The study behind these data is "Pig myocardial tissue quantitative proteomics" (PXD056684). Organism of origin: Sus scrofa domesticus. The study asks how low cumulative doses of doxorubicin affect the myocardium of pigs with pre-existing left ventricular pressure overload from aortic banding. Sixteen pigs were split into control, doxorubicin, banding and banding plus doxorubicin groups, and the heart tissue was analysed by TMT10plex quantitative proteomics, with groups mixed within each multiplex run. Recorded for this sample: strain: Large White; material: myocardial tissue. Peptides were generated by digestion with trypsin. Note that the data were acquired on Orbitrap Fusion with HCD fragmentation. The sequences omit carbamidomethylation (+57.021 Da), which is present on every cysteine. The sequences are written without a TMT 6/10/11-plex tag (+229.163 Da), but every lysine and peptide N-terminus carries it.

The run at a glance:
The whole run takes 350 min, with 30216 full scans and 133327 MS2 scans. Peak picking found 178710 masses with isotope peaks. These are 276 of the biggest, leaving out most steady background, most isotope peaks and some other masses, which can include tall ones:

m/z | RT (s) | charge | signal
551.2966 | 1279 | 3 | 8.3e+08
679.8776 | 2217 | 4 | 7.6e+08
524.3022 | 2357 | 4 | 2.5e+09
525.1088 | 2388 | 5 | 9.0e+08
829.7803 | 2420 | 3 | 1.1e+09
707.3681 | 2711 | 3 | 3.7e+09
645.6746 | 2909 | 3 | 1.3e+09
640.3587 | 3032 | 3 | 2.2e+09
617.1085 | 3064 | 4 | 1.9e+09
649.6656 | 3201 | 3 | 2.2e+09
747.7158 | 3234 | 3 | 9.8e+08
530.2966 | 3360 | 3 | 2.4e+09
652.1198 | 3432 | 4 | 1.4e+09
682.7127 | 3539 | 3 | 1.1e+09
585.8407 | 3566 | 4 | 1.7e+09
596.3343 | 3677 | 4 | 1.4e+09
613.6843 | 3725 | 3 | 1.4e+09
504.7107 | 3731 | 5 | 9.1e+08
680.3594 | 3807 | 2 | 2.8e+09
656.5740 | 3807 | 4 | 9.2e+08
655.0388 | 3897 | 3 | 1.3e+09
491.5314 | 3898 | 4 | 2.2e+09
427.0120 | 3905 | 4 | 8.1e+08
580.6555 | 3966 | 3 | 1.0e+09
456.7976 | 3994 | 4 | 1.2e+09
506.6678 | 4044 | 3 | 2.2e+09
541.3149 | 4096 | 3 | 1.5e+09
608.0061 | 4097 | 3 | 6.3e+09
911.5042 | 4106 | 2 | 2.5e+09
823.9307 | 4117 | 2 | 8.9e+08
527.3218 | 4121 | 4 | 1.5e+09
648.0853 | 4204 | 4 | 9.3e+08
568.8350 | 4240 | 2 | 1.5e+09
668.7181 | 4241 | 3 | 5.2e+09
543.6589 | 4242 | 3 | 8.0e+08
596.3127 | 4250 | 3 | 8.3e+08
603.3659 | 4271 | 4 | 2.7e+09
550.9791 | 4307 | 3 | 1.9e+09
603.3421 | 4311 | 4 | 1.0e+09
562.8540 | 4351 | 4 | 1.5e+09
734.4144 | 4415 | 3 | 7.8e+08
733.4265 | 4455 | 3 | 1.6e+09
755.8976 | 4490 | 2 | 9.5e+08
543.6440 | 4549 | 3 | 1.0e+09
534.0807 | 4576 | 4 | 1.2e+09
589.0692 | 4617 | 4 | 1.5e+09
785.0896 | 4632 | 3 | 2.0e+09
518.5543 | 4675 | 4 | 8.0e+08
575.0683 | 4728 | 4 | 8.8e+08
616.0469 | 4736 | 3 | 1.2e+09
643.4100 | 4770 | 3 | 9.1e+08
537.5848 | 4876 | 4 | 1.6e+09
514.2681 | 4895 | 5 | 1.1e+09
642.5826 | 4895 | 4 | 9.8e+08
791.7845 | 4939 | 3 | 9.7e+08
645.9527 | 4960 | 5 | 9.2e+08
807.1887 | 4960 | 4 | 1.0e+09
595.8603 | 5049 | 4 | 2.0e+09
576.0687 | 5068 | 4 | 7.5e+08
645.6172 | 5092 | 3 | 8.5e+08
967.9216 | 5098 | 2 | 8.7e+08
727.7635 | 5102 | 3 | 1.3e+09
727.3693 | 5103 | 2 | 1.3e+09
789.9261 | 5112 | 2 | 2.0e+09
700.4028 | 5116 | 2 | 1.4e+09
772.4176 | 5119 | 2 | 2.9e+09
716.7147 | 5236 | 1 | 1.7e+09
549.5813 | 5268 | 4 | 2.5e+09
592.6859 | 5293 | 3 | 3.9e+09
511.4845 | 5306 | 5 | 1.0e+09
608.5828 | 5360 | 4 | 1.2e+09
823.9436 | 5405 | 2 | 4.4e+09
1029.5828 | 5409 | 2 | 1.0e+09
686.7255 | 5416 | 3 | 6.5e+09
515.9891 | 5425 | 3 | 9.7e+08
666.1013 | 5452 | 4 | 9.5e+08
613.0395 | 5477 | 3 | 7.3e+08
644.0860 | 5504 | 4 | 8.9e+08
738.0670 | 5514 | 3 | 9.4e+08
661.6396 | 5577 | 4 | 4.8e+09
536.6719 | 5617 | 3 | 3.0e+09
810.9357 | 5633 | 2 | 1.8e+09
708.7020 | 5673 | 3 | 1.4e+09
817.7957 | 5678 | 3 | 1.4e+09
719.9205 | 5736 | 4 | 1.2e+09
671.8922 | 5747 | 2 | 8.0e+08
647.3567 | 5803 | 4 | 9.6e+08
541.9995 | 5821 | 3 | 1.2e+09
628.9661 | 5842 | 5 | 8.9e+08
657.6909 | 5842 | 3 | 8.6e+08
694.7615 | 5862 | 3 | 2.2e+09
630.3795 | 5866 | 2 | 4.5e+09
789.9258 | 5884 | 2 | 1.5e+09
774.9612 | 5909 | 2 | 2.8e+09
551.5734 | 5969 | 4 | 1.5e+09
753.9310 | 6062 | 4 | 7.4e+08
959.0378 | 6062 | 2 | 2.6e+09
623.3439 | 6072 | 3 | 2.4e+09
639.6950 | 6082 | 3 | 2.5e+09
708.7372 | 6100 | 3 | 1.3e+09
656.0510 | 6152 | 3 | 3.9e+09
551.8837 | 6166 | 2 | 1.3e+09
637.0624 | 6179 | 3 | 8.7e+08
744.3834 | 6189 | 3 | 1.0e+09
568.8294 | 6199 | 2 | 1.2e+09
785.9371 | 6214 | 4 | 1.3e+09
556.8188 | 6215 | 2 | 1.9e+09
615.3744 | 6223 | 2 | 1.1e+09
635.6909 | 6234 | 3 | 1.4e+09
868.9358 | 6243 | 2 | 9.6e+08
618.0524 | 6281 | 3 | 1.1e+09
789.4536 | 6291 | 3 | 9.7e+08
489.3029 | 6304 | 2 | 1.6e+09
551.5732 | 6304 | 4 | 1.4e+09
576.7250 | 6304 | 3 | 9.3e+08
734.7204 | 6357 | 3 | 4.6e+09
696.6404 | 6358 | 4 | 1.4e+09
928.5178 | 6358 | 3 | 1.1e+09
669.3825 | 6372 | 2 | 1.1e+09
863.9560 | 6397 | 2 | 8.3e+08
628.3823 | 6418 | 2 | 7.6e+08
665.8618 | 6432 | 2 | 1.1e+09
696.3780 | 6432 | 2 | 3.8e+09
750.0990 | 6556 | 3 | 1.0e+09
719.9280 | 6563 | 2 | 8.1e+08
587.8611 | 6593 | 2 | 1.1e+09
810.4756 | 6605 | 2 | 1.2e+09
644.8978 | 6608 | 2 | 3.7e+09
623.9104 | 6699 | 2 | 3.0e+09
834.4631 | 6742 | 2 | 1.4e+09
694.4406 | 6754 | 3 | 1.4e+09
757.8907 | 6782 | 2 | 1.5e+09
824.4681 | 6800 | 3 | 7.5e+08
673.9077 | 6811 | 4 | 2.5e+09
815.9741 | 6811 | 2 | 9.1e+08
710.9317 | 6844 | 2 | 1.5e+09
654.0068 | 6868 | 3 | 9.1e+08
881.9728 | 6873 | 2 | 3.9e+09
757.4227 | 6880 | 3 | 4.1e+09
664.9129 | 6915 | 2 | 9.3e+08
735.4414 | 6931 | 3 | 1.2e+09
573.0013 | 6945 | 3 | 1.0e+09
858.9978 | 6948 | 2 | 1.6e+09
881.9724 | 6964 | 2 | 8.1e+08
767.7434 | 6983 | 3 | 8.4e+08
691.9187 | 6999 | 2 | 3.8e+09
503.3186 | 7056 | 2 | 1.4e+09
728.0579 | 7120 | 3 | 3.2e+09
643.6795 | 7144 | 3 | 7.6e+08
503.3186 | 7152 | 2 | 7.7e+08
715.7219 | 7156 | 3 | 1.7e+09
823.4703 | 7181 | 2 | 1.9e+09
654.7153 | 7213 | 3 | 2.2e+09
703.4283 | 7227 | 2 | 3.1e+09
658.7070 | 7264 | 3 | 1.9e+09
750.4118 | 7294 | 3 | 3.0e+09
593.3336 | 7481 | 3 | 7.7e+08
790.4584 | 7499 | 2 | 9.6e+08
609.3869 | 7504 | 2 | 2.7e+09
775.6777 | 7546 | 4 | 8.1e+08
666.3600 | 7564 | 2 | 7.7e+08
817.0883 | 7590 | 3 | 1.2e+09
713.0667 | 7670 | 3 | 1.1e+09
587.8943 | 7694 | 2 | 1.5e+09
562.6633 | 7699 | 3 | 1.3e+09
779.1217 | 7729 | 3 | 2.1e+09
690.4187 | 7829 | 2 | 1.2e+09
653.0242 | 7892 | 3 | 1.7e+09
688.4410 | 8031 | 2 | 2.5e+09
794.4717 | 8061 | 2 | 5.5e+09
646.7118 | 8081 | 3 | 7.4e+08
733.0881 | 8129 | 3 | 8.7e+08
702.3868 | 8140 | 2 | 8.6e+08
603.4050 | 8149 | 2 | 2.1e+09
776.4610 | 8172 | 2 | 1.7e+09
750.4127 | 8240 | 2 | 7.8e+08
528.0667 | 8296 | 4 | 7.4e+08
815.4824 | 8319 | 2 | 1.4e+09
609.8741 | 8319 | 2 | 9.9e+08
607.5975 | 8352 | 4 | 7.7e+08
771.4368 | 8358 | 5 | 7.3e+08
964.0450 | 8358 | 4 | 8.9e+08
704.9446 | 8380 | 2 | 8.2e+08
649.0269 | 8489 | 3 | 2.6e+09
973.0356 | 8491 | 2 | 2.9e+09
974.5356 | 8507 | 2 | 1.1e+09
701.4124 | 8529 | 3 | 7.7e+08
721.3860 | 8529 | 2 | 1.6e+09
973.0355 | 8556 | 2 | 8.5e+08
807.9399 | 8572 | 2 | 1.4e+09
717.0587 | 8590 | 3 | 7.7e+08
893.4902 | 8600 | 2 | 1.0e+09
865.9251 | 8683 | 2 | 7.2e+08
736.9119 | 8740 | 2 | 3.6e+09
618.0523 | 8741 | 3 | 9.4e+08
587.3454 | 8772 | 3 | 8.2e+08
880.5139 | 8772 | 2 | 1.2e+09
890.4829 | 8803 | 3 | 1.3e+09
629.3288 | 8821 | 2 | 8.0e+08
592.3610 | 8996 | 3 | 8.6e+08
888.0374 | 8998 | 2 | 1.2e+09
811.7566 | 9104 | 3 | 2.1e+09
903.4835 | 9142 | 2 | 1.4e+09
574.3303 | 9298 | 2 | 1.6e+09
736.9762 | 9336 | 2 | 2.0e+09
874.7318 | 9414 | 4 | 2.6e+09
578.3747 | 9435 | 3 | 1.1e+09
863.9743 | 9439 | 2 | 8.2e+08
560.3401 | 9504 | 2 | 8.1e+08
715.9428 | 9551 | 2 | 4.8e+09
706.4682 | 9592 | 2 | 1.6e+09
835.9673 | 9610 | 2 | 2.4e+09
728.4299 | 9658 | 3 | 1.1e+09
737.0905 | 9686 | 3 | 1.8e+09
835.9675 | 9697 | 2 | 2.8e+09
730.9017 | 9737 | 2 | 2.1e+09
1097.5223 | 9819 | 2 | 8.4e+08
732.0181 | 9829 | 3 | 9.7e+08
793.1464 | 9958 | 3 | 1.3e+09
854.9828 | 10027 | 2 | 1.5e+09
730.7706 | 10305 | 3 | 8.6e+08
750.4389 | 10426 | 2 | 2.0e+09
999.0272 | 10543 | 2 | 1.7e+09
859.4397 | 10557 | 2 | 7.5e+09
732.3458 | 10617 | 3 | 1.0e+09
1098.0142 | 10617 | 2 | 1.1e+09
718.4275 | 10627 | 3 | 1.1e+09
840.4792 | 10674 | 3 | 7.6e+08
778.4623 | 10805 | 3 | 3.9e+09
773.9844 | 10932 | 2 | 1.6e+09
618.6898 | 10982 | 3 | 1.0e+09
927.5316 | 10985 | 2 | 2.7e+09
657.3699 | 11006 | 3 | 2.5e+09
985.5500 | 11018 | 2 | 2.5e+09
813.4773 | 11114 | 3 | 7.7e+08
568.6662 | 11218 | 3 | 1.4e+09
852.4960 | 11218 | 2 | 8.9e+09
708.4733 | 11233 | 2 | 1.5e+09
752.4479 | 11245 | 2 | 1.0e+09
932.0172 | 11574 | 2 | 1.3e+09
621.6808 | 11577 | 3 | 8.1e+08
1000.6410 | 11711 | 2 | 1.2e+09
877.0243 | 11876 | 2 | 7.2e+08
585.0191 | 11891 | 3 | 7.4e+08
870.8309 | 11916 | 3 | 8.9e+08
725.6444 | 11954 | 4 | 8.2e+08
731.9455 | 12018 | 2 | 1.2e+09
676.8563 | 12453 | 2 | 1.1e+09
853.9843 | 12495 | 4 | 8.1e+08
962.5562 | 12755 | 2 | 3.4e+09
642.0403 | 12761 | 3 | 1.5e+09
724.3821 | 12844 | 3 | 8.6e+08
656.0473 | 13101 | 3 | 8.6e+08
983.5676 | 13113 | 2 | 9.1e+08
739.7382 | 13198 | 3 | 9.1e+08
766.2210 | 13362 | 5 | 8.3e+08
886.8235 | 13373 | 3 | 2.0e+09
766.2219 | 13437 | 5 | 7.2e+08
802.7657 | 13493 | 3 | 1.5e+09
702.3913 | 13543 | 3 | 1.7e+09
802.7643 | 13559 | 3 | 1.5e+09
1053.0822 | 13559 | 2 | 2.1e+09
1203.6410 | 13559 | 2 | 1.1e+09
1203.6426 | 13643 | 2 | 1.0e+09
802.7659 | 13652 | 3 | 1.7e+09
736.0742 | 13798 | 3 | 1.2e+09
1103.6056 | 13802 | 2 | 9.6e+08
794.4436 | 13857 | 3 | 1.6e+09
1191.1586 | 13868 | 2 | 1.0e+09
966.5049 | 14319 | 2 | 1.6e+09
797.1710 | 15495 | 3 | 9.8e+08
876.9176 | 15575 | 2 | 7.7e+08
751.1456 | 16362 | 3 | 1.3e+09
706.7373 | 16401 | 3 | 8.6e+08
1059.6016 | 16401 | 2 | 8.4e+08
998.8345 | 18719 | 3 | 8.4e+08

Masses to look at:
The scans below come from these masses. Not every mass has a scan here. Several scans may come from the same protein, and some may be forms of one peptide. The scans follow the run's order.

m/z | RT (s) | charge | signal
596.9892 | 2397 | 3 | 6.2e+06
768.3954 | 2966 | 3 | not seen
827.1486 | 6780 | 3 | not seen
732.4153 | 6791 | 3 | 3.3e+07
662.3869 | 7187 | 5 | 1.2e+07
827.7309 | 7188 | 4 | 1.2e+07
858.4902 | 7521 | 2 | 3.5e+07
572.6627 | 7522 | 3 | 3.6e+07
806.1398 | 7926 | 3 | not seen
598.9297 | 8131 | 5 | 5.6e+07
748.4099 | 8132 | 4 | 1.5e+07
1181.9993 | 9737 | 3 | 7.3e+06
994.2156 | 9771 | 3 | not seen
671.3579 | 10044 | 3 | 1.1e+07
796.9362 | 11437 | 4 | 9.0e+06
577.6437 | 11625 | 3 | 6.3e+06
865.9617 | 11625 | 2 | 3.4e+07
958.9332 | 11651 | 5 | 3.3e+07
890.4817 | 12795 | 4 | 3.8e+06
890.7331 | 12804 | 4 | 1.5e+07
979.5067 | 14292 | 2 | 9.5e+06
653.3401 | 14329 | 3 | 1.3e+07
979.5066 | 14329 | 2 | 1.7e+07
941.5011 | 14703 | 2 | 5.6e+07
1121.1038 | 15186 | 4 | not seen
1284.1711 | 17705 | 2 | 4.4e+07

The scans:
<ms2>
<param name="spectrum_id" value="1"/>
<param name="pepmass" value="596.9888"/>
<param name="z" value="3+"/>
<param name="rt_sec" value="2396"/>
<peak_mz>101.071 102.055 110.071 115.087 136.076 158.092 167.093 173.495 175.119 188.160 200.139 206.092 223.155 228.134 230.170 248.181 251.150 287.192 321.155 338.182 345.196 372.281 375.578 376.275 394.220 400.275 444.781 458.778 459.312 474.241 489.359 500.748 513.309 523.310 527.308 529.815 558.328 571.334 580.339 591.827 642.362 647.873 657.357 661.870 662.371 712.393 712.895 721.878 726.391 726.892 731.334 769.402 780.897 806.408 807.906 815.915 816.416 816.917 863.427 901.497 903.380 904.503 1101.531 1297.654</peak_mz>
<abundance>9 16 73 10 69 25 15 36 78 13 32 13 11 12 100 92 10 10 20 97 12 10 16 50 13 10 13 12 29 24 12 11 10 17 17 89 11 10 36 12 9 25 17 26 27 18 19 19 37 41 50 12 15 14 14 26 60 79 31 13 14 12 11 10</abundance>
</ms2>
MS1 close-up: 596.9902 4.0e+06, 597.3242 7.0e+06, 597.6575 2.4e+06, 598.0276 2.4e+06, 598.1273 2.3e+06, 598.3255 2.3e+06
Annotation:
175.119	y1
338.182	y2
731.334	y5
903.380	y7
287.192	b1
400.275	b2
529.815	b6(2+)
580.339	b7(2+)
661.870	b8(2+)
726.391	b9(2+)
158.092	y1-17
321.155	y2-17
571.334	b7-18(2+)
372.281	a2
102.055	immonium E
136.076	immonium Y
230.170	tag ion
662.371	b8(2+) iso1
726.892	b9(2+) iso1
Leading candidate: GLKEGDTYEYR, 0.99
From: Titin (A0A8D1CN76)

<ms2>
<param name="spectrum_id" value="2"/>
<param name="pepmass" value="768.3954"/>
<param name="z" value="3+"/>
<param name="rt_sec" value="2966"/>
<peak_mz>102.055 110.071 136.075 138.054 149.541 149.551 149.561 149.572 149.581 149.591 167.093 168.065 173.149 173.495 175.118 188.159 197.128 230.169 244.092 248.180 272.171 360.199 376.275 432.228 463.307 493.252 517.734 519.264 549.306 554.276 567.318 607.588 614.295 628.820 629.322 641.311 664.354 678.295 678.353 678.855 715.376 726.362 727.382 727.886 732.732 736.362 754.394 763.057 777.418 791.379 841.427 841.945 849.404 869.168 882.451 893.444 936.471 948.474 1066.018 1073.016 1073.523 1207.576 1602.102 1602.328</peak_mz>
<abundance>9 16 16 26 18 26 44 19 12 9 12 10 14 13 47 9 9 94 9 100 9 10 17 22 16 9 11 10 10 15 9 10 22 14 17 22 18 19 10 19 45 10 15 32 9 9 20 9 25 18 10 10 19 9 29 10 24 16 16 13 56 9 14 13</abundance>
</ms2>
Annotation:
175.118	y1
849.404	y8
948.474	y9
1207.576	y11
936.471	y15(2+)
432.228	b2
519.264	b3
628.820	b7(2+)
678.353	b8(2+)
727.886	b9(2+)
777.418	b10(2+)
841.945	b11(2+)
102.055	immonium E
136.075	immonium Y
230.169	tag ion
629.322	b7(2+) iso1
Leading candidate: SDSGKYCVVVENSTGSR, 0.99
From: Titin (A0A8D1CN76)

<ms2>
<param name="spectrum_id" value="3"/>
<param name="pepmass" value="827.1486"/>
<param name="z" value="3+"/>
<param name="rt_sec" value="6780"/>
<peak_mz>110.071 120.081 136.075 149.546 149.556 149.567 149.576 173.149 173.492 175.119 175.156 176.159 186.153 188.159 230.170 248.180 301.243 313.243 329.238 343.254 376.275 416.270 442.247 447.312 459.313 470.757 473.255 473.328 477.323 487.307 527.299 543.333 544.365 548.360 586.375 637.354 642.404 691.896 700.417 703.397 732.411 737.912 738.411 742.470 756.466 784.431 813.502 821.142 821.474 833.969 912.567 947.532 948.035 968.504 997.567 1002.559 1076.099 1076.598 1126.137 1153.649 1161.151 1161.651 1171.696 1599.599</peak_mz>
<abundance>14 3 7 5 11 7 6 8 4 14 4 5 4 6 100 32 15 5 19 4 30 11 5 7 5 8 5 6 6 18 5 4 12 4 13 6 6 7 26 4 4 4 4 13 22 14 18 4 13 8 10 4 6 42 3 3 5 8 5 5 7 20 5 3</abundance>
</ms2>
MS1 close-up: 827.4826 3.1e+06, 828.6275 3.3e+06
Annotation:
376.275	y1
477.323	y2
637.354	y3
968.504	y6
691.896	y8(2+)
833.969	y11(2+)
947.532	y13(2+)
1076.099	y16(2+)
329.238	b1
416.270	b2
487.307	b3
586.375	b4
700.417	b5
813.502	b6
912.567	b7
756.466	b11(2+)
301.243	a1
459.313	a3
821.142	precursor-18(3+)
821.474	precursor-17(3+)
120.081	immonium F
230.170	tag ion
948.035	y13(2+) iso1
1076.598	y16(2+) iso1
Leading candidate: VSAVNIVGQGKPSFCTK, 0.99
From: Titin (A0A8D1CN76)

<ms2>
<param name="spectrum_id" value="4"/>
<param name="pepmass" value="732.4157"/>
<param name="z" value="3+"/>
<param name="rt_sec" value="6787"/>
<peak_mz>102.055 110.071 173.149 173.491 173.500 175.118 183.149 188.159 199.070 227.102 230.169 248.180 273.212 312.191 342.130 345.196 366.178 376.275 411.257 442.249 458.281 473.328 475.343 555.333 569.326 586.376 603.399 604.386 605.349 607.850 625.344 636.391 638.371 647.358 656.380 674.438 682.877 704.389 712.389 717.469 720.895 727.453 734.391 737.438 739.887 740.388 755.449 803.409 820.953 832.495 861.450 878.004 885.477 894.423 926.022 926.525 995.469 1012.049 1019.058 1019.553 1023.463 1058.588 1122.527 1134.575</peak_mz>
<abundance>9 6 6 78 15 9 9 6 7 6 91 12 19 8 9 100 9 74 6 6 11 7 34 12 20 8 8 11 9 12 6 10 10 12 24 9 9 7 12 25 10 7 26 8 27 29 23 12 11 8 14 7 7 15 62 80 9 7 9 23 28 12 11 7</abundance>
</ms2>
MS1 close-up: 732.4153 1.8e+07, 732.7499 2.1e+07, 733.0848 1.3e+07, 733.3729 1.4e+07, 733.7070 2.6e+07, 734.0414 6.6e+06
Annotation:
376.275	y1
475.343	y2
604.386	y3
717.469	y4
832.495	y5
1058.588	y7
607.850	y8(2+)
720.895	y10(2+)
820.953	y12(2+)
926.022	y14(2+)
345.196	b1
442.249	b2
555.333	b3
656.380	b4
755.449	b5
569.326	b8(2+)
739.887	b11(2+)
586.376	y3-18
712.389	y10-17(2+)
638.371	b4-18
737.438	b5-18
727.453	a5
227.102	internal PE
312.191	internal PIT
342.130	internal PED
411.257	internal PITV
102.055	immonium E
230.169	tag ion
740.388	b11(2+) iso1
926.525	y14(2+) iso1
Leading candidate: DPITVPERPEDLEVK, 0.99
From: Titin (A0A8D1CN76)
Likely also present: VEFECEVSEEGAQVK/3 at m/z 733.37, with b2 458.281, y3 603.399, b3 605.349, y4 674.438, b4 734.391, b5 894.423, b6 1023.463, b7 1122.527

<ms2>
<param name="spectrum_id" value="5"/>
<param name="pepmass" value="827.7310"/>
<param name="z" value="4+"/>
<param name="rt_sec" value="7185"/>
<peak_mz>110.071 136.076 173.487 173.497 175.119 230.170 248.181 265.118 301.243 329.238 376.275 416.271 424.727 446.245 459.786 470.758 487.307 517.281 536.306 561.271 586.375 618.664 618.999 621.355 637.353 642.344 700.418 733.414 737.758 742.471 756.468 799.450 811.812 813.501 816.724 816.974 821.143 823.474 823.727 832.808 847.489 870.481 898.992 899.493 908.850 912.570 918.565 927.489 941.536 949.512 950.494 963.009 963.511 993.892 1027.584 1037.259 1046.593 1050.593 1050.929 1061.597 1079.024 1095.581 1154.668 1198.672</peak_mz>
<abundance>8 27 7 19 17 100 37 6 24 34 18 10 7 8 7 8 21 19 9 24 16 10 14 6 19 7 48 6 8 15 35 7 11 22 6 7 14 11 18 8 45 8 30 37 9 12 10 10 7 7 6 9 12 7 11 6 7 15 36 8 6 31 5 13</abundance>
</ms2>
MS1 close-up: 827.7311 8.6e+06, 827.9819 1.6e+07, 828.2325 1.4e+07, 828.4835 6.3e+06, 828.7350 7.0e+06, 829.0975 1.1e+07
Compared with scan 3, this peptide measures about 828.47 Da heavier. The peaks in common include scan 3's b2, b3, b4, b5, b6, b7, b11(2+) and y1.
Annotation:
376.275	y1
536.306	y2
637.353	y3
847.489	y5
733.414	y8(2+)
898.992	y11(2+)
737.758	y13(3+)
1198.672	y15(2+)
799.450	y15(3+)
993.892	y21(3+)
329.238	b1
416.271	b2
487.307	b3
586.375	b4
700.418	b5
813.501	b6
912.570	b7
1154.668	b10
756.468	b11(2+)
821.143	b17(3+)
301.243	a1
823.474	precursor-17(4+)
950.494	internal PSFCTK
230.170	tag ion
823.727	precursor-17(4+) iso1
899.493	y11(2+) iso1
Leading candidate: VSAVNIVGQGKPSFCTKPITCK, 0.99
From: Titin (A0A8D1CN76)

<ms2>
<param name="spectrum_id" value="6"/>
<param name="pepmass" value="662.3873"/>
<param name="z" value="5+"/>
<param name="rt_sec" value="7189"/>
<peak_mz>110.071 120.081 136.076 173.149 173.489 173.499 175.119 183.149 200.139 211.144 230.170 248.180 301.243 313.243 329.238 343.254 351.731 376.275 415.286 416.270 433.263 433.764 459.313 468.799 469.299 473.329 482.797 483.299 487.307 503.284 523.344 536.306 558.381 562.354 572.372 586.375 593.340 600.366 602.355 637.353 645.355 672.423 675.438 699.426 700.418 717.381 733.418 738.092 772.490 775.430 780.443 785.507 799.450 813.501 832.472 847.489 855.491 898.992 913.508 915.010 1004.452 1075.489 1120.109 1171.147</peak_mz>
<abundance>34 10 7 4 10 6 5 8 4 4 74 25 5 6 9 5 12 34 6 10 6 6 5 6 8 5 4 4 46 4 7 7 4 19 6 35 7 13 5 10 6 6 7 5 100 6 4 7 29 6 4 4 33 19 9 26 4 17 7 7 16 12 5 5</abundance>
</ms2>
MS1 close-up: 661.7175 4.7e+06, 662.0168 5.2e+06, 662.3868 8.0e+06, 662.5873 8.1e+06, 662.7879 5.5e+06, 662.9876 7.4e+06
The same neutral mass as scan 5, at another charge and at about the same time. Shared peaks include scan 5's b6, y1, y2, y3, y5, y8(2+), y11(2+) and y15(3+).
Annotation:
376.275	y1
536.306	y2
637.353	y3
847.489	y5
733.418	y8(2+)
898.992	y11(2+)
780.443	y14(3+)
799.450	y15(3+)
832.472	y16(3+)
329.238	b1
416.270	b2
487.307	b3
586.375	b4
700.418	b5
813.501	b6
469.299	b3-18
301.243	a1
459.313	a3
558.381	a4
672.423	a5
785.507	a6
183.149	internal PI-28
211.144	internal PI
415.286	internal GK
600.366	internal GQGK
120.081	immonium F
230.170	tag ion
Leading candidate: VSAVNIVGQGKPSFCTKPITCK, 0.99
From: Titin (A0A8D1CN76)

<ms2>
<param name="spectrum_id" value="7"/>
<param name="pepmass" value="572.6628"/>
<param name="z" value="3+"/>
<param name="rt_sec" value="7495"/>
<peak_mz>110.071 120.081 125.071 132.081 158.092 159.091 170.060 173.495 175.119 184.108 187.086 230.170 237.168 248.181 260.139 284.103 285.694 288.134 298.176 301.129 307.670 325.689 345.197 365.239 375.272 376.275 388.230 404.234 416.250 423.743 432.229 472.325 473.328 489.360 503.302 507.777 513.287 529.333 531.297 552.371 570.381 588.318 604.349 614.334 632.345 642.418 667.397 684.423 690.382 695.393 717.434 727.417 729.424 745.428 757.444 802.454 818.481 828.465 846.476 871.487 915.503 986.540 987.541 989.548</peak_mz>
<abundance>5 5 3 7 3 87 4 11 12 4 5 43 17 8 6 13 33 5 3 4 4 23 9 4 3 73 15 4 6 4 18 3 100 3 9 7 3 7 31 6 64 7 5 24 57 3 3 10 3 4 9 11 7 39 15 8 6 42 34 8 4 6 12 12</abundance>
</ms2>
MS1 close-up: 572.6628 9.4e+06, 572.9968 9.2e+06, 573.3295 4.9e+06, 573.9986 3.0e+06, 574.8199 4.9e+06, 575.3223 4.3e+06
Annotation:
376.275	y1
473.328	y2
237.168	y2(2+)
570.381	y3
285.694	y3(2+)
684.423	y4
345.197	b1
432.229	b2
531.297	b3
632.345	b4
745.428	b5
846.476	b6
552.371	y3-18
667.397	y4-17
513.287	b3-18
614.334	b4-18
727.417	b5-18
828.465	b6-18
404.234	a2
503.302	a3
604.349	a4
717.434	a5
818.481	a6
260.139	internal TW-28
288.134	internal TW
301.129	internal WN
159.091	immonium W
230.170	tag ion
Leading candidate: DSVTLTWNPPK, 0.99
From: Titin (A0A8D1CN76)

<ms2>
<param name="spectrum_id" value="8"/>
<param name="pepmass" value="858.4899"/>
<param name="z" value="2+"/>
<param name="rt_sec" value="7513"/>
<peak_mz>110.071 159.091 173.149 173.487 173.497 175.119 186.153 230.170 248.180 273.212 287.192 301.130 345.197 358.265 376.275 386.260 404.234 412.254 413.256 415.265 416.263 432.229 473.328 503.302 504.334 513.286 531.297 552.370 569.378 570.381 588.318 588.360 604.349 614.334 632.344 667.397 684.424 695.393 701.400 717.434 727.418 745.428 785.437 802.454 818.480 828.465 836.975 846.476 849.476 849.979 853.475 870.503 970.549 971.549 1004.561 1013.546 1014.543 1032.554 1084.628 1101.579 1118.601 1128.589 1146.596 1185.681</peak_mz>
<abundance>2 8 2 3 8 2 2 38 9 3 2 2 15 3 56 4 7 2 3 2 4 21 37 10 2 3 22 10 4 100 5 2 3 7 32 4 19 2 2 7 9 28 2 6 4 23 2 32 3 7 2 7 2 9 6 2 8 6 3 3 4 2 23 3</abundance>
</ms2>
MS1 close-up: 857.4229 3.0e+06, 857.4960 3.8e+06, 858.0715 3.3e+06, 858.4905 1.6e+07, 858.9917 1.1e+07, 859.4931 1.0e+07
Same neutral mass as scan 7, in a different charge state and at about the same time. Recurring here: that scan's b3, b4, b5, b6, y1, y2, y3 and y4.
Annotation:
376.275	y1
473.328	y2
570.381	y3
684.424	y4
870.503	y5
971.549	y6
1084.628	y7
1185.681	y8
345.197	b1
432.229	b2
531.297	b3
632.344	b4
745.428	b5
846.476	b6
1032.554	b7
1146.596	b8
358.265	y1-18
552.370	y3-18
667.397	y4-17
853.475	y5-17
513.286	b3-18
614.334	b4-18
727.418	b5-18
828.465	b6-18
1014.543	b7-18
1128.589	b8-18
404.234	a2
503.302	a3
604.349	a4
717.434	a5
818.480	a6
1004.561	a7
1118.601	a8
849.476	precursor-18(2+)
849.979	precursor-17(2+)
301.130	internal WN
159.091	immonium W
230.170	tag ion
Leading candidate: DSVTLTWNPPK, 0.99
From: Titin (A0A8D1CN76)

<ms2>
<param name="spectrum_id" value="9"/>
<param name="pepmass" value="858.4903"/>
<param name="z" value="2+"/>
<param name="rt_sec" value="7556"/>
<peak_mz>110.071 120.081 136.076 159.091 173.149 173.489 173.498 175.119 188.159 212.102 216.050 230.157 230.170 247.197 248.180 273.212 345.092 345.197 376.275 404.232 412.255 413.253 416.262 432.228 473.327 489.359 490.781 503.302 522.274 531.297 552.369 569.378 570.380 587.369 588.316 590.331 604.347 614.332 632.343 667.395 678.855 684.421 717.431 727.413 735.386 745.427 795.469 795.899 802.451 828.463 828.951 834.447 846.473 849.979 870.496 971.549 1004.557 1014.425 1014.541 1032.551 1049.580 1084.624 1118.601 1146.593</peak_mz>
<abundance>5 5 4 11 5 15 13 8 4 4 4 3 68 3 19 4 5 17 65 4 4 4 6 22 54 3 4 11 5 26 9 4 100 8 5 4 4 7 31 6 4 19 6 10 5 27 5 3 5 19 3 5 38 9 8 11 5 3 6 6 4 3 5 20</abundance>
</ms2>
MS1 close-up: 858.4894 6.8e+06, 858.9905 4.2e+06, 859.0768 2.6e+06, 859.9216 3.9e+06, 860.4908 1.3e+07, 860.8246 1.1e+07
Same neutral mass as scan 7, in a different charge state. Recurring here: scan 7's b3, b4, b5, b6, y1, y2, y3 and y4.
Annotation:
376.275	y1
473.327	y2
570.380	y3
684.421	y4
870.496	y5
971.549	y6
1084.624	y7
345.197	b1
432.228	b2
531.297	b3
632.343	b4
745.427	b5
846.473	b6
1032.551	b7
1146.593	b8
552.369	y3-18
667.395	y4-17
614.332	b4-18
727.413	b5-18
828.463	b6-18
1014.541	b7-18
404.232	a2
503.302	a3
604.347	a4
717.431	a5
1004.557	a7
1118.601	a8
849.979	precursor-17(2+)
212.102	internal NP
159.091	immonium W
230.170	tag ion
Leading candidate: DSVTLTWNPPK, 0.99
From: Titin (A0A8D1CN76)

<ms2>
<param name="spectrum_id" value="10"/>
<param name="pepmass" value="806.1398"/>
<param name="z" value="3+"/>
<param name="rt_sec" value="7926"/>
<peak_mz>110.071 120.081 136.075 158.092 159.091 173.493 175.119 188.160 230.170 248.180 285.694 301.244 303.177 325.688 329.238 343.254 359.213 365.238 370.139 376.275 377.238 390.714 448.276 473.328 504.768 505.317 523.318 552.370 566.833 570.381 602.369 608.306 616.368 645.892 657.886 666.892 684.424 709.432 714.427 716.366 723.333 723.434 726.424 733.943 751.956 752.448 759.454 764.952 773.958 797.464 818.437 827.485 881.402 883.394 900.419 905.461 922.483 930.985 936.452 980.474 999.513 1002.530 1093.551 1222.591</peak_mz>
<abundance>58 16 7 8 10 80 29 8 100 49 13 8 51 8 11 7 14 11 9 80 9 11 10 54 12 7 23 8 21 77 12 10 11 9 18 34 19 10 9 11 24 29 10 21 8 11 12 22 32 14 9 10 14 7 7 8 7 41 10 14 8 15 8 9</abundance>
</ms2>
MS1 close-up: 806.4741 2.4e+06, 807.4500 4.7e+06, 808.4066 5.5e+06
Compared with scan 7, this peptide measures about 700.43 Da heavier. Shared peaks include that scan's y1, y2, y3, y3(2+) and y4.
Annotation:
376.275	y1
473.328	y2
570.381	y3
285.694	y3(2+)
684.424	y4
359.213	b1
523.318	b5(2+)
566.833	b6(2+)
616.368	b7(2+)
666.892	b8(2+)
723.434	b9(2+)
773.958	b10(2+)
552.370	y3-18
657.886	b8-18(2+)
714.427	b9-18(2+)
764.952	b10-18(2+)
159.091	immonium W
230.170	tag ion
Leading candidate: EITKDSVTLTWNPPK, 0.99
From: Titin (A0A8D1CN76)

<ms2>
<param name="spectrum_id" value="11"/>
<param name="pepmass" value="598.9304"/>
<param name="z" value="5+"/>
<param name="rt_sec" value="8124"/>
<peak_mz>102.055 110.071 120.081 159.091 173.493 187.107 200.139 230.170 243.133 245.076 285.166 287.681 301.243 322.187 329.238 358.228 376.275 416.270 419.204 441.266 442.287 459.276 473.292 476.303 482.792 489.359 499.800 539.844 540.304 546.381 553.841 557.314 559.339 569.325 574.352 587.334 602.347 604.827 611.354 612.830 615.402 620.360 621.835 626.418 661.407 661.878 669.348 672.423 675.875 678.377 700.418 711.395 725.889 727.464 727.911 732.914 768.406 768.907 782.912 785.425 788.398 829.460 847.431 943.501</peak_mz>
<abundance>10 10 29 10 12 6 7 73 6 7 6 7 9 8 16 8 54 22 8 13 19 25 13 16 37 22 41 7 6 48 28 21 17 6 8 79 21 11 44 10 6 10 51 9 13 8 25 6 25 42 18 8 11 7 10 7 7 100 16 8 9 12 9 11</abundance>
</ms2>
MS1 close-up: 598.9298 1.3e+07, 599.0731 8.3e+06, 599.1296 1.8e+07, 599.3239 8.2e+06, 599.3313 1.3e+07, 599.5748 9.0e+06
Annotation:
376.275	y1
489.359	y2
626.418	y3
727.464	y4
442.287	y5(2+)
499.800	y6(2+)
557.314	y7(2+)
621.835	y8(2+)
678.377	y9(2+)
727.911	y10(2+)
785.425	y11(2+)
329.238	b1
416.270	b2
602.347	b3
553.841	b5(2+)
611.354	b6(2+)
675.875	b7(2+)
711.395	b8(2+)
768.907	b9(2+)
612.830	y8-18(2+)
301.243	a1
574.352	a3
243.133	internal LE
245.076	internal DE
473.292	internal KD
620.360	internal FKD
102.055	immonium E
110.071	immonium H
120.081	immonium F
159.091	immonium W
230.170	tag ion
Leading candidate: VSWFKDEADVLEDDRTHIK, 0.99
From: Titin (A0A8D1CN76)
Likely also present: AGTQIENIEEDFRDGLK/4 at m/z 599.07, with b2 358.228, b3 459.276, y3 546.381, b4 587.334, y4 661.407, b5 700.418, b6 829.460, b7 943.501

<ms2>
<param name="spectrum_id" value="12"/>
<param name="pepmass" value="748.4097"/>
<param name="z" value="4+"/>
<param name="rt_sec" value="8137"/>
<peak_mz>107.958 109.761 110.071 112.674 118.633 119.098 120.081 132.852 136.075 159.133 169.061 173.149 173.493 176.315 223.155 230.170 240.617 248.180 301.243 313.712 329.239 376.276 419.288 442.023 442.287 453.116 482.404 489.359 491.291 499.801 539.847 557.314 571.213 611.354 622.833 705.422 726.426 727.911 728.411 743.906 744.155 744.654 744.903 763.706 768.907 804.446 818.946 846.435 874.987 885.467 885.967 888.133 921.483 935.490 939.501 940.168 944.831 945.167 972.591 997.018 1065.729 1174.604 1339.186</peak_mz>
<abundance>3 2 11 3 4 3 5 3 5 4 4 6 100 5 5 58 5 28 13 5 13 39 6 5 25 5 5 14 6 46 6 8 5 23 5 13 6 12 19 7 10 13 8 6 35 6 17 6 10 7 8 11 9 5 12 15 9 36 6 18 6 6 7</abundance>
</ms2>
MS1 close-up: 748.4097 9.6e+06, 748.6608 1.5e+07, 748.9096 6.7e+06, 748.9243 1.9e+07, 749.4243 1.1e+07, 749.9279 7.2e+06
Same neutral mass as scan 11, at another charge and at about the same time. Shared peaks include scan 11's b6(2+), b9(2+), y1, y2, y5(2+), y6(2+), y7(2+) and y10(2+).
Annotation:
376.276	y1
489.359	y2
313.712	y3(2+)
442.287	y5(2+)
499.801	y6(2+)
557.314	y7(2+)
727.911	y10(2+)
885.467	y13(2+)
888.133	y18(3+)
329.239	b1
611.354	b6(2+)
768.907	b9(2+)
874.987	b11(2+)
939.501	b12(2+)
997.018	b13(2+)
491.291	y6-17(2+)
1174.604	b16-17(2+)
301.243	a1
743.906	precursor-18(4+)
744.155	precursor-17(4+)
110.071	immonium H
120.081	immonium F
230.170	tag ion
728.411	y10(2+) iso1
885.967	y13(2+) iso1
Leading candidate: VSWFKDEADVLEDDRTHIK, 0.99
From: Titin (A0A8D1CN76)

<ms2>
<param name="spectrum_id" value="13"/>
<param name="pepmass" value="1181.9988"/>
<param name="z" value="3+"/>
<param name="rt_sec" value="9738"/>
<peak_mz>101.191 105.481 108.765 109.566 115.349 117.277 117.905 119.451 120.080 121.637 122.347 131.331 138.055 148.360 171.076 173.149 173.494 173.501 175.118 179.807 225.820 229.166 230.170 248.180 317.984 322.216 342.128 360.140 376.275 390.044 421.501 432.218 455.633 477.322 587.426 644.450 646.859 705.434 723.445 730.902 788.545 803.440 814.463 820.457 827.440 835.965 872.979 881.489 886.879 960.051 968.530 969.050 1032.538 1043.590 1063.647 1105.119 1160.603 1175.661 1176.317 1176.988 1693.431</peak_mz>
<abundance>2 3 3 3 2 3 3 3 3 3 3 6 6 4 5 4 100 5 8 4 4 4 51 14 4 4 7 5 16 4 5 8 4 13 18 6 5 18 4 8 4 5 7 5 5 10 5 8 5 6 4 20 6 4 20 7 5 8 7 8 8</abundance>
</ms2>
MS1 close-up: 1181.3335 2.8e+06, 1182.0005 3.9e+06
Annotation:
376.275	y1
477.322	y2
705.434	y4
820.457	y5
969.050	y16(2+)
587.426	b1
644.450	b2
646.859	b7(2+)
803.440	b10(2+)
881.489	b11(2+)
1105.119	b16(2+)
960.051	y16-18(2+)
872.979	b11-17(2+)
1175.661	precursor-17(3+)
120.080	immonium F
230.170	tag ion
Leading candidate: KGFCQVNVVDRPGPPVGPVIFDEVTK selected as M+2, 0.90
From: Titin (A0A8D1CN76)

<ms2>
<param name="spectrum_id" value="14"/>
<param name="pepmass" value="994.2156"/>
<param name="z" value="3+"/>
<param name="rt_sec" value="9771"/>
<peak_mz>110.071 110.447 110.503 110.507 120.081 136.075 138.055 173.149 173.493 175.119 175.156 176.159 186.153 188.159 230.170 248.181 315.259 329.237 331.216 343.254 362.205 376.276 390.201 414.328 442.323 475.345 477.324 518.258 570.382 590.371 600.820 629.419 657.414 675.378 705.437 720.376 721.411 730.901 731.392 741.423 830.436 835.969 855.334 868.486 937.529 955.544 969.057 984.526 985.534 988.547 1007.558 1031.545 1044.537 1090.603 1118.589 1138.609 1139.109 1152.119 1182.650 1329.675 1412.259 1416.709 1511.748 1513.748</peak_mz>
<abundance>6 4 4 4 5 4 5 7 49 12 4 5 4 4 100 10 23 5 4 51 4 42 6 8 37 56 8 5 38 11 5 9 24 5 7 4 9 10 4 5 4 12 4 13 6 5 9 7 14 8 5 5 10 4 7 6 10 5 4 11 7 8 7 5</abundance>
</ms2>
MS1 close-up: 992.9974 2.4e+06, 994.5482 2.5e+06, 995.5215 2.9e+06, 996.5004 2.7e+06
Annotation:
376.276	y1
477.324	y2
705.437	y4
969.057	y16(2+)
1182.650	y20(2+)
390.201	b1
518.258	b2
830.436	b5
1044.537	b7
600.820	b8(2+)
1007.558	b17(2+)
1138.609	b19(2+)
362.205	a1
988.547	precursor-17(3+)
120.081	immonium F
230.170	tag ion
1139.109	b19(2+) iso1
Leading candidate: CQVNVVDRPGPPVGPVIFDEVTK, 0.80
From: Titin (A0A8D1CN76), if the peptide is right

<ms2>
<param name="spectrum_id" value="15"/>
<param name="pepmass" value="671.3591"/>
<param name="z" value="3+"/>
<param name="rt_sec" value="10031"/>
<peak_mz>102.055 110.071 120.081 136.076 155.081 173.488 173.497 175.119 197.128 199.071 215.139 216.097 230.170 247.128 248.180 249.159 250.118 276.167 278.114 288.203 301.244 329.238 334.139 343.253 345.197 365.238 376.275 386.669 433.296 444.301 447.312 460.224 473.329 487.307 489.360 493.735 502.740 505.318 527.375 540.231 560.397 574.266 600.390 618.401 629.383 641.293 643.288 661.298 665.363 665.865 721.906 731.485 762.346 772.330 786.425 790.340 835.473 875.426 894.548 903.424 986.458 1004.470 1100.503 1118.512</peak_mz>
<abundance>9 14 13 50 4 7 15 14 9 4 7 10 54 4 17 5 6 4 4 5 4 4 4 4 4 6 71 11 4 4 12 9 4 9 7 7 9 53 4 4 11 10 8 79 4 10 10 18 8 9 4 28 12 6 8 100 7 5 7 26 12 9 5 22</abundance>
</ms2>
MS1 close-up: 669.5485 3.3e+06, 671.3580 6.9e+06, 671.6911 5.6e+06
Annotation:
376.275	y1
505.318	y2
618.401	y3
731.485	y4
894.548	y5
345.197	b1
460.224	b2
574.266	b4
661.298	b5
790.340	b6
903.424	b7
1004.470	b8
1118.512	b9
487.307	y2-18
600.390	y3-18
643.288	b5-18
772.330	b6-18
986.458	b8-18
1100.503	b9-18
762.346	a6
875.426	a7
197.128	internal IT-18
215.139	internal IT
216.097	internal TN
250.118	internal NY-28
278.114	internal NY
102.055	immonium E
136.076	immonium Y
230.170	tag ion
Leading candidate: DDGGSEITNYILEK, 0.50; DDGGSEITNYIIEK, 0.50
From: Titin (A0A8D1CN76)

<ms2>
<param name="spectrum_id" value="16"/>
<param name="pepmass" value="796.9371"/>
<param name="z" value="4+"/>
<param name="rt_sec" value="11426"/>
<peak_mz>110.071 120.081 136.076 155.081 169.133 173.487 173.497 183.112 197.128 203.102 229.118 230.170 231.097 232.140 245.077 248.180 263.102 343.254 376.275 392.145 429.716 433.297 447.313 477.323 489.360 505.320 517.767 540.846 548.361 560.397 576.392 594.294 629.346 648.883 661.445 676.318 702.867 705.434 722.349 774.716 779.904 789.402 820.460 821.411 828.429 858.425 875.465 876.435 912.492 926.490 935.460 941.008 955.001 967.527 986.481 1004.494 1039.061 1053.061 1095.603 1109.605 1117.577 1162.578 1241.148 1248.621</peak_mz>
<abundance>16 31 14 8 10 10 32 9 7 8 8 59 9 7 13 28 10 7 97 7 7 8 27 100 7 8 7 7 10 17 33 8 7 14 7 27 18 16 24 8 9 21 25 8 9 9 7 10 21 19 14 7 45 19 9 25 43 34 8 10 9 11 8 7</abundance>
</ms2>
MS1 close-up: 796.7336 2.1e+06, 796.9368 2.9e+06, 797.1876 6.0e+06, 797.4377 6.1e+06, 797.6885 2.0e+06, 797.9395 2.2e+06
Annotation:
376.275	y1
477.323	y2
576.392	y3
705.434	y4
820.460	y5
967.527	y6
594.294	b3
722.349	b4
821.411	b5
935.460	b6
1248.621	b9
702.867	b10(2+)
779.904	b12(2+)
828.429	b13(2+)
926.490	b15(2+)
955.001	b16(2+)
1053.061	b18(2+)
1109.605	b19(2+)
155.081	internal PG
169.133	internal PV-28
197.128	internal PV
229.118	internal EV
245.077	internal DE
263.102	internal FD
392.145	internal FDE
120.081	immonium F
230.170	tag ion
Leading candidate: GFCQVNVVDRPGPPVGPVIFDEVTK, 0.99
From: Titin (A0A8D1CN76)

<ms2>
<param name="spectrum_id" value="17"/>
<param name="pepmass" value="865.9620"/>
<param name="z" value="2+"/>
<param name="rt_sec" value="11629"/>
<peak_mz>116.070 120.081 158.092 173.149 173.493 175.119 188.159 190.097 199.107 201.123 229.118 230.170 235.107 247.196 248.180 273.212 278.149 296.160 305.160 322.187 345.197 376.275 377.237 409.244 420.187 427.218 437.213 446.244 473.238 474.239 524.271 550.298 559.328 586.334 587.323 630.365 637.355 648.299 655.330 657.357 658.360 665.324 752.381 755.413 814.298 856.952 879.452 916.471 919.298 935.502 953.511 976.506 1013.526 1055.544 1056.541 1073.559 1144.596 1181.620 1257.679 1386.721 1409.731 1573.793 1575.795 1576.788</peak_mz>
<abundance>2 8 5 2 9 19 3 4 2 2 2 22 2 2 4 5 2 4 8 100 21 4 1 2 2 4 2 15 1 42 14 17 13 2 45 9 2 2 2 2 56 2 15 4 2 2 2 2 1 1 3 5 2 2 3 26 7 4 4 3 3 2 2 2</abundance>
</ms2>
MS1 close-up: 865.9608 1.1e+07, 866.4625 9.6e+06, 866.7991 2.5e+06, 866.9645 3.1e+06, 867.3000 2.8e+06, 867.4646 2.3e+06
Annotation:
175.119	y1
322.187	y2
437.213	y3
550.298	y4
665.324	y5
879.452	y7
976.506	y8
1073.559	y9
1144.596	y10
1257.679	y11
1386.721	y12
345.197	b1
474.239	b2
587.323	b3
658.360	b4
755.413	b5
953.511	b7
1181.620	b9
1409.731	b11
158.092	y1-17
305.160	y2-17
420.187	y3-17
648.299	y5-17
1055.544	y9-18
1056.541	y9-17
935.502	b7-18
446.244	a2
559.328	a3
630.365	a4
856.952	precursor-18(2+)
199.107	internal PT
201.123	internal LD-28
229.118	internal LD
278.149	internal PPT-18
296.160	internal PPT
409.244	internal PPTL
427.218	internal PTLD
524.271	internal PPTLD
637.355	internal PPTLDL
655.330	internal PTLDLD
120.081	immonium F
230.170	tag ion
Leading candidate: DELAPPTLDLDFR, 0.99
From: Titin (A0A8D1CN76)

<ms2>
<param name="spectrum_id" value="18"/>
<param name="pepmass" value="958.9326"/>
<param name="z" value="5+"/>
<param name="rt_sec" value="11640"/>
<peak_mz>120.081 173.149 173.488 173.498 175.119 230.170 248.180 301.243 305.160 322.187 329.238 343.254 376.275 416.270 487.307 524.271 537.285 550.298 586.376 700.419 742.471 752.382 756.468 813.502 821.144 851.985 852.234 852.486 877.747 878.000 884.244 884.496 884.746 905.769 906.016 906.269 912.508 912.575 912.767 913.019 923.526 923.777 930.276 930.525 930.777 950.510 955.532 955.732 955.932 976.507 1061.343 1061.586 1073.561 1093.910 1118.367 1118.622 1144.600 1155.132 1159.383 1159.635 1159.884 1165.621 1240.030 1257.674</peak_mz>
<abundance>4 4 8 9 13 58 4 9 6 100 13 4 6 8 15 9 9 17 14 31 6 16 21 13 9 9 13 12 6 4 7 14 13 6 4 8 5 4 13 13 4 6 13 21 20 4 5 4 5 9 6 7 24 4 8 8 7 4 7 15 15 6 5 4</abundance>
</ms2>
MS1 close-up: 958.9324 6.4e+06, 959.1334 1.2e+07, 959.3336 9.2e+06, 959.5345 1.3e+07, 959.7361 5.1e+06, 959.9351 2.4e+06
Compared with scan 6, this peptide measures about 1482.73 Da heavier. Shared peaks include scan 6's b1, b2, b3, b4, b5 and b6.
Annotation:
175.119	y1
322.187	y2
550.298	y4
976.507	y8
1073.561	y9
537.285	y9(2+)
1144.600	y10
1257.674	y11
1165.621	y18(2+)
1093.910	y24(3+)
329.238	b1
416.270	b2
487.307	b3
586.376	b4
700.419	b5
813.502	b6
912.575	b7
756.468	b11(2+)
821.144	b17(3+)
1240.030	b26(3+)
305.160	y2-17
301.243	a1
955.532	precursor-17(5+)
524.271	internal PPTLD
120.081	immonium F
230.170	tag ion
955.732	precursor-17(5+) iso1
955.932	precursor-17(5+) iso2
Leading candidate: VSAVNIVGQGKPSFCTKPITCKDELAPPTLDLDFR, 0.90
From: Titin (A0A8D1CN76)

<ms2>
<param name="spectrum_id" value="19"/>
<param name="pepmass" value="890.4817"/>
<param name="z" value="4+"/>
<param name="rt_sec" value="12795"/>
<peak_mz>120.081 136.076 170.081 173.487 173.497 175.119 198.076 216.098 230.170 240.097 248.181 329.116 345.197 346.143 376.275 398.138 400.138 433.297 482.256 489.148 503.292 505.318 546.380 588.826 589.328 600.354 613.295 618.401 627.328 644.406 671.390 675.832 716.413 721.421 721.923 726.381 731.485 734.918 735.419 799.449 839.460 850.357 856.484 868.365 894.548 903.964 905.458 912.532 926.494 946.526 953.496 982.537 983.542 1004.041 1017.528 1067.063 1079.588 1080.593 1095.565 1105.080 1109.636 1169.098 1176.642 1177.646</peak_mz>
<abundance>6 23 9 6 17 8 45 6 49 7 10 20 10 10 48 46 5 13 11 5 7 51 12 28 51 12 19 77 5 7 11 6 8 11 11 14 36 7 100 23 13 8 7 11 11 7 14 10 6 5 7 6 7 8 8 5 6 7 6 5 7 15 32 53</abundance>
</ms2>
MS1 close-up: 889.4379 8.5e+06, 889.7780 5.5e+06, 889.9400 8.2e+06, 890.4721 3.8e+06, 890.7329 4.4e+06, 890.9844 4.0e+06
Annotation:
376.275	y1
505.318	y2
618.401	y3
731.485	y4
894.548	y5
1109.636	y7
345.197	b1
482.256	b2
613.295	b3
726.381	b4
839.460	b5
926.494	b6
735.419	b8(2+)
946.526	b12(2+)
1004.041	b13(2+)
1169.098	b17(2+)
1095.565	b16-18(2+)
216.098	internal TN
136.076	immonium Y
230.170	tag ion
Leading candidate: DHMIISWKPPLDDGGSEITNYIIEK, 0.99
From: Titin (A0A8D1CN76)
Likely also present: ELQAQLQEQQVQVEMDMSKPDLTAALR/4 at m/z 890.23, with y1 175.119, b3 600.354, y6 644.406, b4 671.390, b5 799.449, y8 856.484, b6 912.532

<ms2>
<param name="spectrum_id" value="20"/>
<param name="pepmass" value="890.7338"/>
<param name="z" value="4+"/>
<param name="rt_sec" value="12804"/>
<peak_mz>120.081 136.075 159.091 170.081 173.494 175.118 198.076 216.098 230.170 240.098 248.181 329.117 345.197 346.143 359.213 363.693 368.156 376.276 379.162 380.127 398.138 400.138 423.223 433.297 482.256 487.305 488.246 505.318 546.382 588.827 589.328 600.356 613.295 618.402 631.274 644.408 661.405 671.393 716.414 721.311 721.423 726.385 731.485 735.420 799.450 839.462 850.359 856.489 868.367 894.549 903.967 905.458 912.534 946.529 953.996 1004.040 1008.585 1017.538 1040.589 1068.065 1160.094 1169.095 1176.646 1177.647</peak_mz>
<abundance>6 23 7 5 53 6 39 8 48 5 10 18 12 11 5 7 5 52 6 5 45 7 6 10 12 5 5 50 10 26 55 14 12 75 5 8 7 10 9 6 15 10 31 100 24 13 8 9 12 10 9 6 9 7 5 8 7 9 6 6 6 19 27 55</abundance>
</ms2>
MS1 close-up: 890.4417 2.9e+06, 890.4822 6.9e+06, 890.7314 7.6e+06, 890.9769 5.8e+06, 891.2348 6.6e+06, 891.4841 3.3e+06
Annotation:
376.276	y1
505.318	y2
618.402	y3
731.485	y4
894.549	y5
1008.585	y6
345.197	b1
482.256	b2
613.295	b3
726.385	b4
363.693	b4(2+)
839.462	b5
735.420	b8(2+)
946.529	b12(2+)
1004.040	b13(2+)
1169.095	b17(2+)
487.305	y2-18
1160.094	b17-18(2+)
216.098	internal TN
379.162	internal TNY
423.223	internal PPLD
136.075	immonium Y
159.091	immonium W
230.170	tag ion
Leading candidate: DHMIISWKPPLDDGGSEITNYIIEK selected as M+1, 0.99
From: Titin (A0A8D1CN76)

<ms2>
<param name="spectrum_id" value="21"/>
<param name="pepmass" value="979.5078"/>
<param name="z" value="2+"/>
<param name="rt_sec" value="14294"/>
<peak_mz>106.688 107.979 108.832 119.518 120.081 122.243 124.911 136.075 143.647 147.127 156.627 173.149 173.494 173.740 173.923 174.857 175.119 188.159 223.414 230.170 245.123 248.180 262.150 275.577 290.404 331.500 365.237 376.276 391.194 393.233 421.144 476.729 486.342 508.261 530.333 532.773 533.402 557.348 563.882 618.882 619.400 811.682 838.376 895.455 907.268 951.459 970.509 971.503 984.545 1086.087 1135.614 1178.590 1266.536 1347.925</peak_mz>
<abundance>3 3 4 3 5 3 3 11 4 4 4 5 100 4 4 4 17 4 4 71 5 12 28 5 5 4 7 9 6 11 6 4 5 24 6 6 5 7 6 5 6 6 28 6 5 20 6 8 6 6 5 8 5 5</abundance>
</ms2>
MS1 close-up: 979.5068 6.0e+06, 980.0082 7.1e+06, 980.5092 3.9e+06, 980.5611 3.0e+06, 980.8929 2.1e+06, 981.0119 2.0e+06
Annotation:
175.119	y1
262.150	y2
391.194	y3
393.233	b1
508.261	b2
838.376	b6
951.459	b7
1178.590	b9
245.123	y2-17
365.237	a1
970.509	precursor-18(2+)
136.075	immonium Y
230.170	tag ion
Leading candidate: YDGGSEIINYILESR, 0.99
From: Titin (A0A8D1CN76)

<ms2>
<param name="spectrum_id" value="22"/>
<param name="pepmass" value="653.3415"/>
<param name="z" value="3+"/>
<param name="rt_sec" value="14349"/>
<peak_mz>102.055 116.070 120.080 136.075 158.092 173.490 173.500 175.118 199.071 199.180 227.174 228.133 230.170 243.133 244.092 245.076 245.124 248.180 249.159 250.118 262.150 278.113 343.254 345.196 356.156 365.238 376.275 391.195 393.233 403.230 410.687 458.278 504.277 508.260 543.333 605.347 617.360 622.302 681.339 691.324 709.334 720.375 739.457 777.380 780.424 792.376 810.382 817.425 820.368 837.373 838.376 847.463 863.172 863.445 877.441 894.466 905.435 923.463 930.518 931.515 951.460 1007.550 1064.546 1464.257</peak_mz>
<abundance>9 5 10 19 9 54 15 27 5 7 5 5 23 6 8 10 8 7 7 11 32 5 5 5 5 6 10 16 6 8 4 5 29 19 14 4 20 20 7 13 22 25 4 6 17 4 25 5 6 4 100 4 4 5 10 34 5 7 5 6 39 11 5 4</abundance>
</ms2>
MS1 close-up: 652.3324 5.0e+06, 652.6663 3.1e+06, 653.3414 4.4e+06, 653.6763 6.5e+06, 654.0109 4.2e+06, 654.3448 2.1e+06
The same neutral mass as scan 21, in a different charge state. The peaks in common include that scan's b1, b2, b6, b7, y1, y2 and y3.
Annotation:
175.118	y1
262.150	y2
391.195	y3
504.277	y4
617.360	y5
780.424	y6
894.466	y7
1007.550	y8
393.233	b1
508.260	b2
622.302	b4
709.334	b5
838.376	b6
951.460	b7
1064.546	b8
158.092	y1-17
245.124	y2-17
877.441	y7-17
691.324	b5-18
820.368	b6-18
365.238	a1
681.339	a5
810.382	a6
923.463	a7
199.180	internal II-28
227.174	internal II
228.133	internal IN
243.133	internal EI
250.118	internal NY-28
278.113	internal NY
102.055	immonium E
136.075	immonium Y
230.170	tag ion
Leading candidate: YDGGSEIINYILESR, 0.99
From: Titin (A0A8D1CN76)

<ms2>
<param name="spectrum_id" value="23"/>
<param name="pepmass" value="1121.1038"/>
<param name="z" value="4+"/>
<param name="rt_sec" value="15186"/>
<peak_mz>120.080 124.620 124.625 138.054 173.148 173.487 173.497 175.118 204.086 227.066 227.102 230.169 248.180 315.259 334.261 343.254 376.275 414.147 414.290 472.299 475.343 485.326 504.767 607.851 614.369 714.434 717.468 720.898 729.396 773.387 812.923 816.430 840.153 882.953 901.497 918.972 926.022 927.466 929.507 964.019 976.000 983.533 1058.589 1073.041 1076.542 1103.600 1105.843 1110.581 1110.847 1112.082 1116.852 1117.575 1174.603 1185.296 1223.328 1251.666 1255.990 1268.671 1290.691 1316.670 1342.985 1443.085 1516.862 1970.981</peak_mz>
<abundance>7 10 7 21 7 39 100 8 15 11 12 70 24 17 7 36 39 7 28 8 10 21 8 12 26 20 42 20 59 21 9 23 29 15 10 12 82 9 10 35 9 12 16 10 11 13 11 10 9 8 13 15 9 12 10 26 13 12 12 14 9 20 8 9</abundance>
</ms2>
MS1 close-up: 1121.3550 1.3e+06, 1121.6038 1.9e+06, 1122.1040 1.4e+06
Relative to scan 4, the neutral mass is about 2286.16 Da heavier. Shared peaks include scan 4's y1, y2, y4, y7, y8(2+), y10(2+) and y14(2+).
Annotation:
376.275	y1
475.343	y2
717.468	y4
1058.589	y7
607.851	y8(2+)
720.898	y10(2+)
926.022	y14(2+)
983.533	y15(2+)
840.153	y20(3+)
1251.666	y32(3+)
343.254	b1
414.290	b2
485.326	b3
614.369	b4
729.396	b5
816.430	b6
929.507	b7
1117.575	b9
1174.603	b10
315.259	a1
1116.852	precursor-17(4+)
227.102	internal PE
120.080	immonium F
230.169	tag ion
Leading candidate: IAAEN[Deamidated]SIGMGPFVETTDALVIRDPITVPERPEDLEVK, 0.99
From: Titin (A0A8D1CN76)

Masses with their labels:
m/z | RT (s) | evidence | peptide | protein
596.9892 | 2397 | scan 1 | GLKEGDTYEYR | Titin (A0A8D1CN76)
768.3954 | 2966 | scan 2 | SDSGKYCVVVENSTGSR | Titin (A0A8D1CN76)
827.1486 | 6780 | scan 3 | VSAVNIVGQGKPSFCTK | Titin (A0A8D1CN76)
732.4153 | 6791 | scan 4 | DPITVPERPEDLEVK | Titin (A0A8D1CN76)
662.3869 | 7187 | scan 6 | VSAVNIVGQGKPSFCTKPITCK | Titin (A0A8D1CN76)
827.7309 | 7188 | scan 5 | VSAVNIVGQGKPSFCTKPITCK | Titin (A0A8D1CN76)
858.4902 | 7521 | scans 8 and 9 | DSVTLTWNPPK | Titin (A0A8D1CN76)
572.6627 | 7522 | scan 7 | DSVTLTWNPPK | Titin (A0A8D1CN76)
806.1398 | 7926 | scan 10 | EITKDSVTLTWNPPK | Titin (A0A8D1CN76)
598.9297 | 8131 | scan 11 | VSWFKDEADVLEDDRTHIK | Titin (A0A8D1CN76)
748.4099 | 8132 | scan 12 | VSWFKDEADVLEDDRTHIK | Titin (A0A8D1CN76)
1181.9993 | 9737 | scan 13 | KGFCQVNVVDRPGPPVGPVIFDEVTK selected as M+2 | Titin (A0A8D1CN76)
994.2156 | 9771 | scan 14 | CQVNVVDRPGPPVGPVIFDEVTK (uncertain) | Titin (A0A8D1CN76), if the peptide is right
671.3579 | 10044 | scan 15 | DDGGSEITNYILEK (I or L uncertain) | Titin (A0A8D1CN76)
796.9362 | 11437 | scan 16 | GFCQVNVVDRPGPPVGPVIFDEVTK | Titin (A0A8D1CN76)
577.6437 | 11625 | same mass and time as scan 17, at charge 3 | DELAPPTLDLDFR | Titin (A0A8D1CN76)
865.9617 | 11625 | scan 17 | DELAPPTLDLDFR | Titin (A0A8D1CN76)
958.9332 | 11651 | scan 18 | VSAVNIVGQGKPSFCTKPITCKDELAPPTLDLDFR | Titin (A0A8D1CN76)
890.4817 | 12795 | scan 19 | DHMIISWKPPLDDGGSEITNYIIEK | Titin (A0A8D1CN76)
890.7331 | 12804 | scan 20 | DHMIISWKPPLDDGGSEITNYIIEK selected as M+1 | Titin (A0A8D1CN76)
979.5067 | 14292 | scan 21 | YDGGSEIINYILESR | Titin (A0A8D1CN76)
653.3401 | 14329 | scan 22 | YDGGSEIINYILESR | Titin (A0A8D1CN76)
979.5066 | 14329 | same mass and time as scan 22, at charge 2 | YDGGSEIINYILESR | Titin (A0A8D1CN76)
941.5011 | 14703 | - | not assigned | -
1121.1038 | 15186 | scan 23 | IAAEN[Deamidated]SIGMGPFVETTDALVIRDPITVPERPEDLEVK | Titin (A0A8D1CN76)
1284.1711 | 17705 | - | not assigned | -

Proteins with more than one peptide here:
- Scans 1, 2, 3, 4, 5, 6, 7, 8, 9, 10, 11, 12, 13, 15, 16, 17, 18, 19, 20, 21, 22 and 23: 16 peptides of Titin (A0A8D1CN76). These scans cover residues 10287-10353, 10377-10422, 10447-10465 and 10481-10548 of its 27023 residues. Scan 14 may belong here too.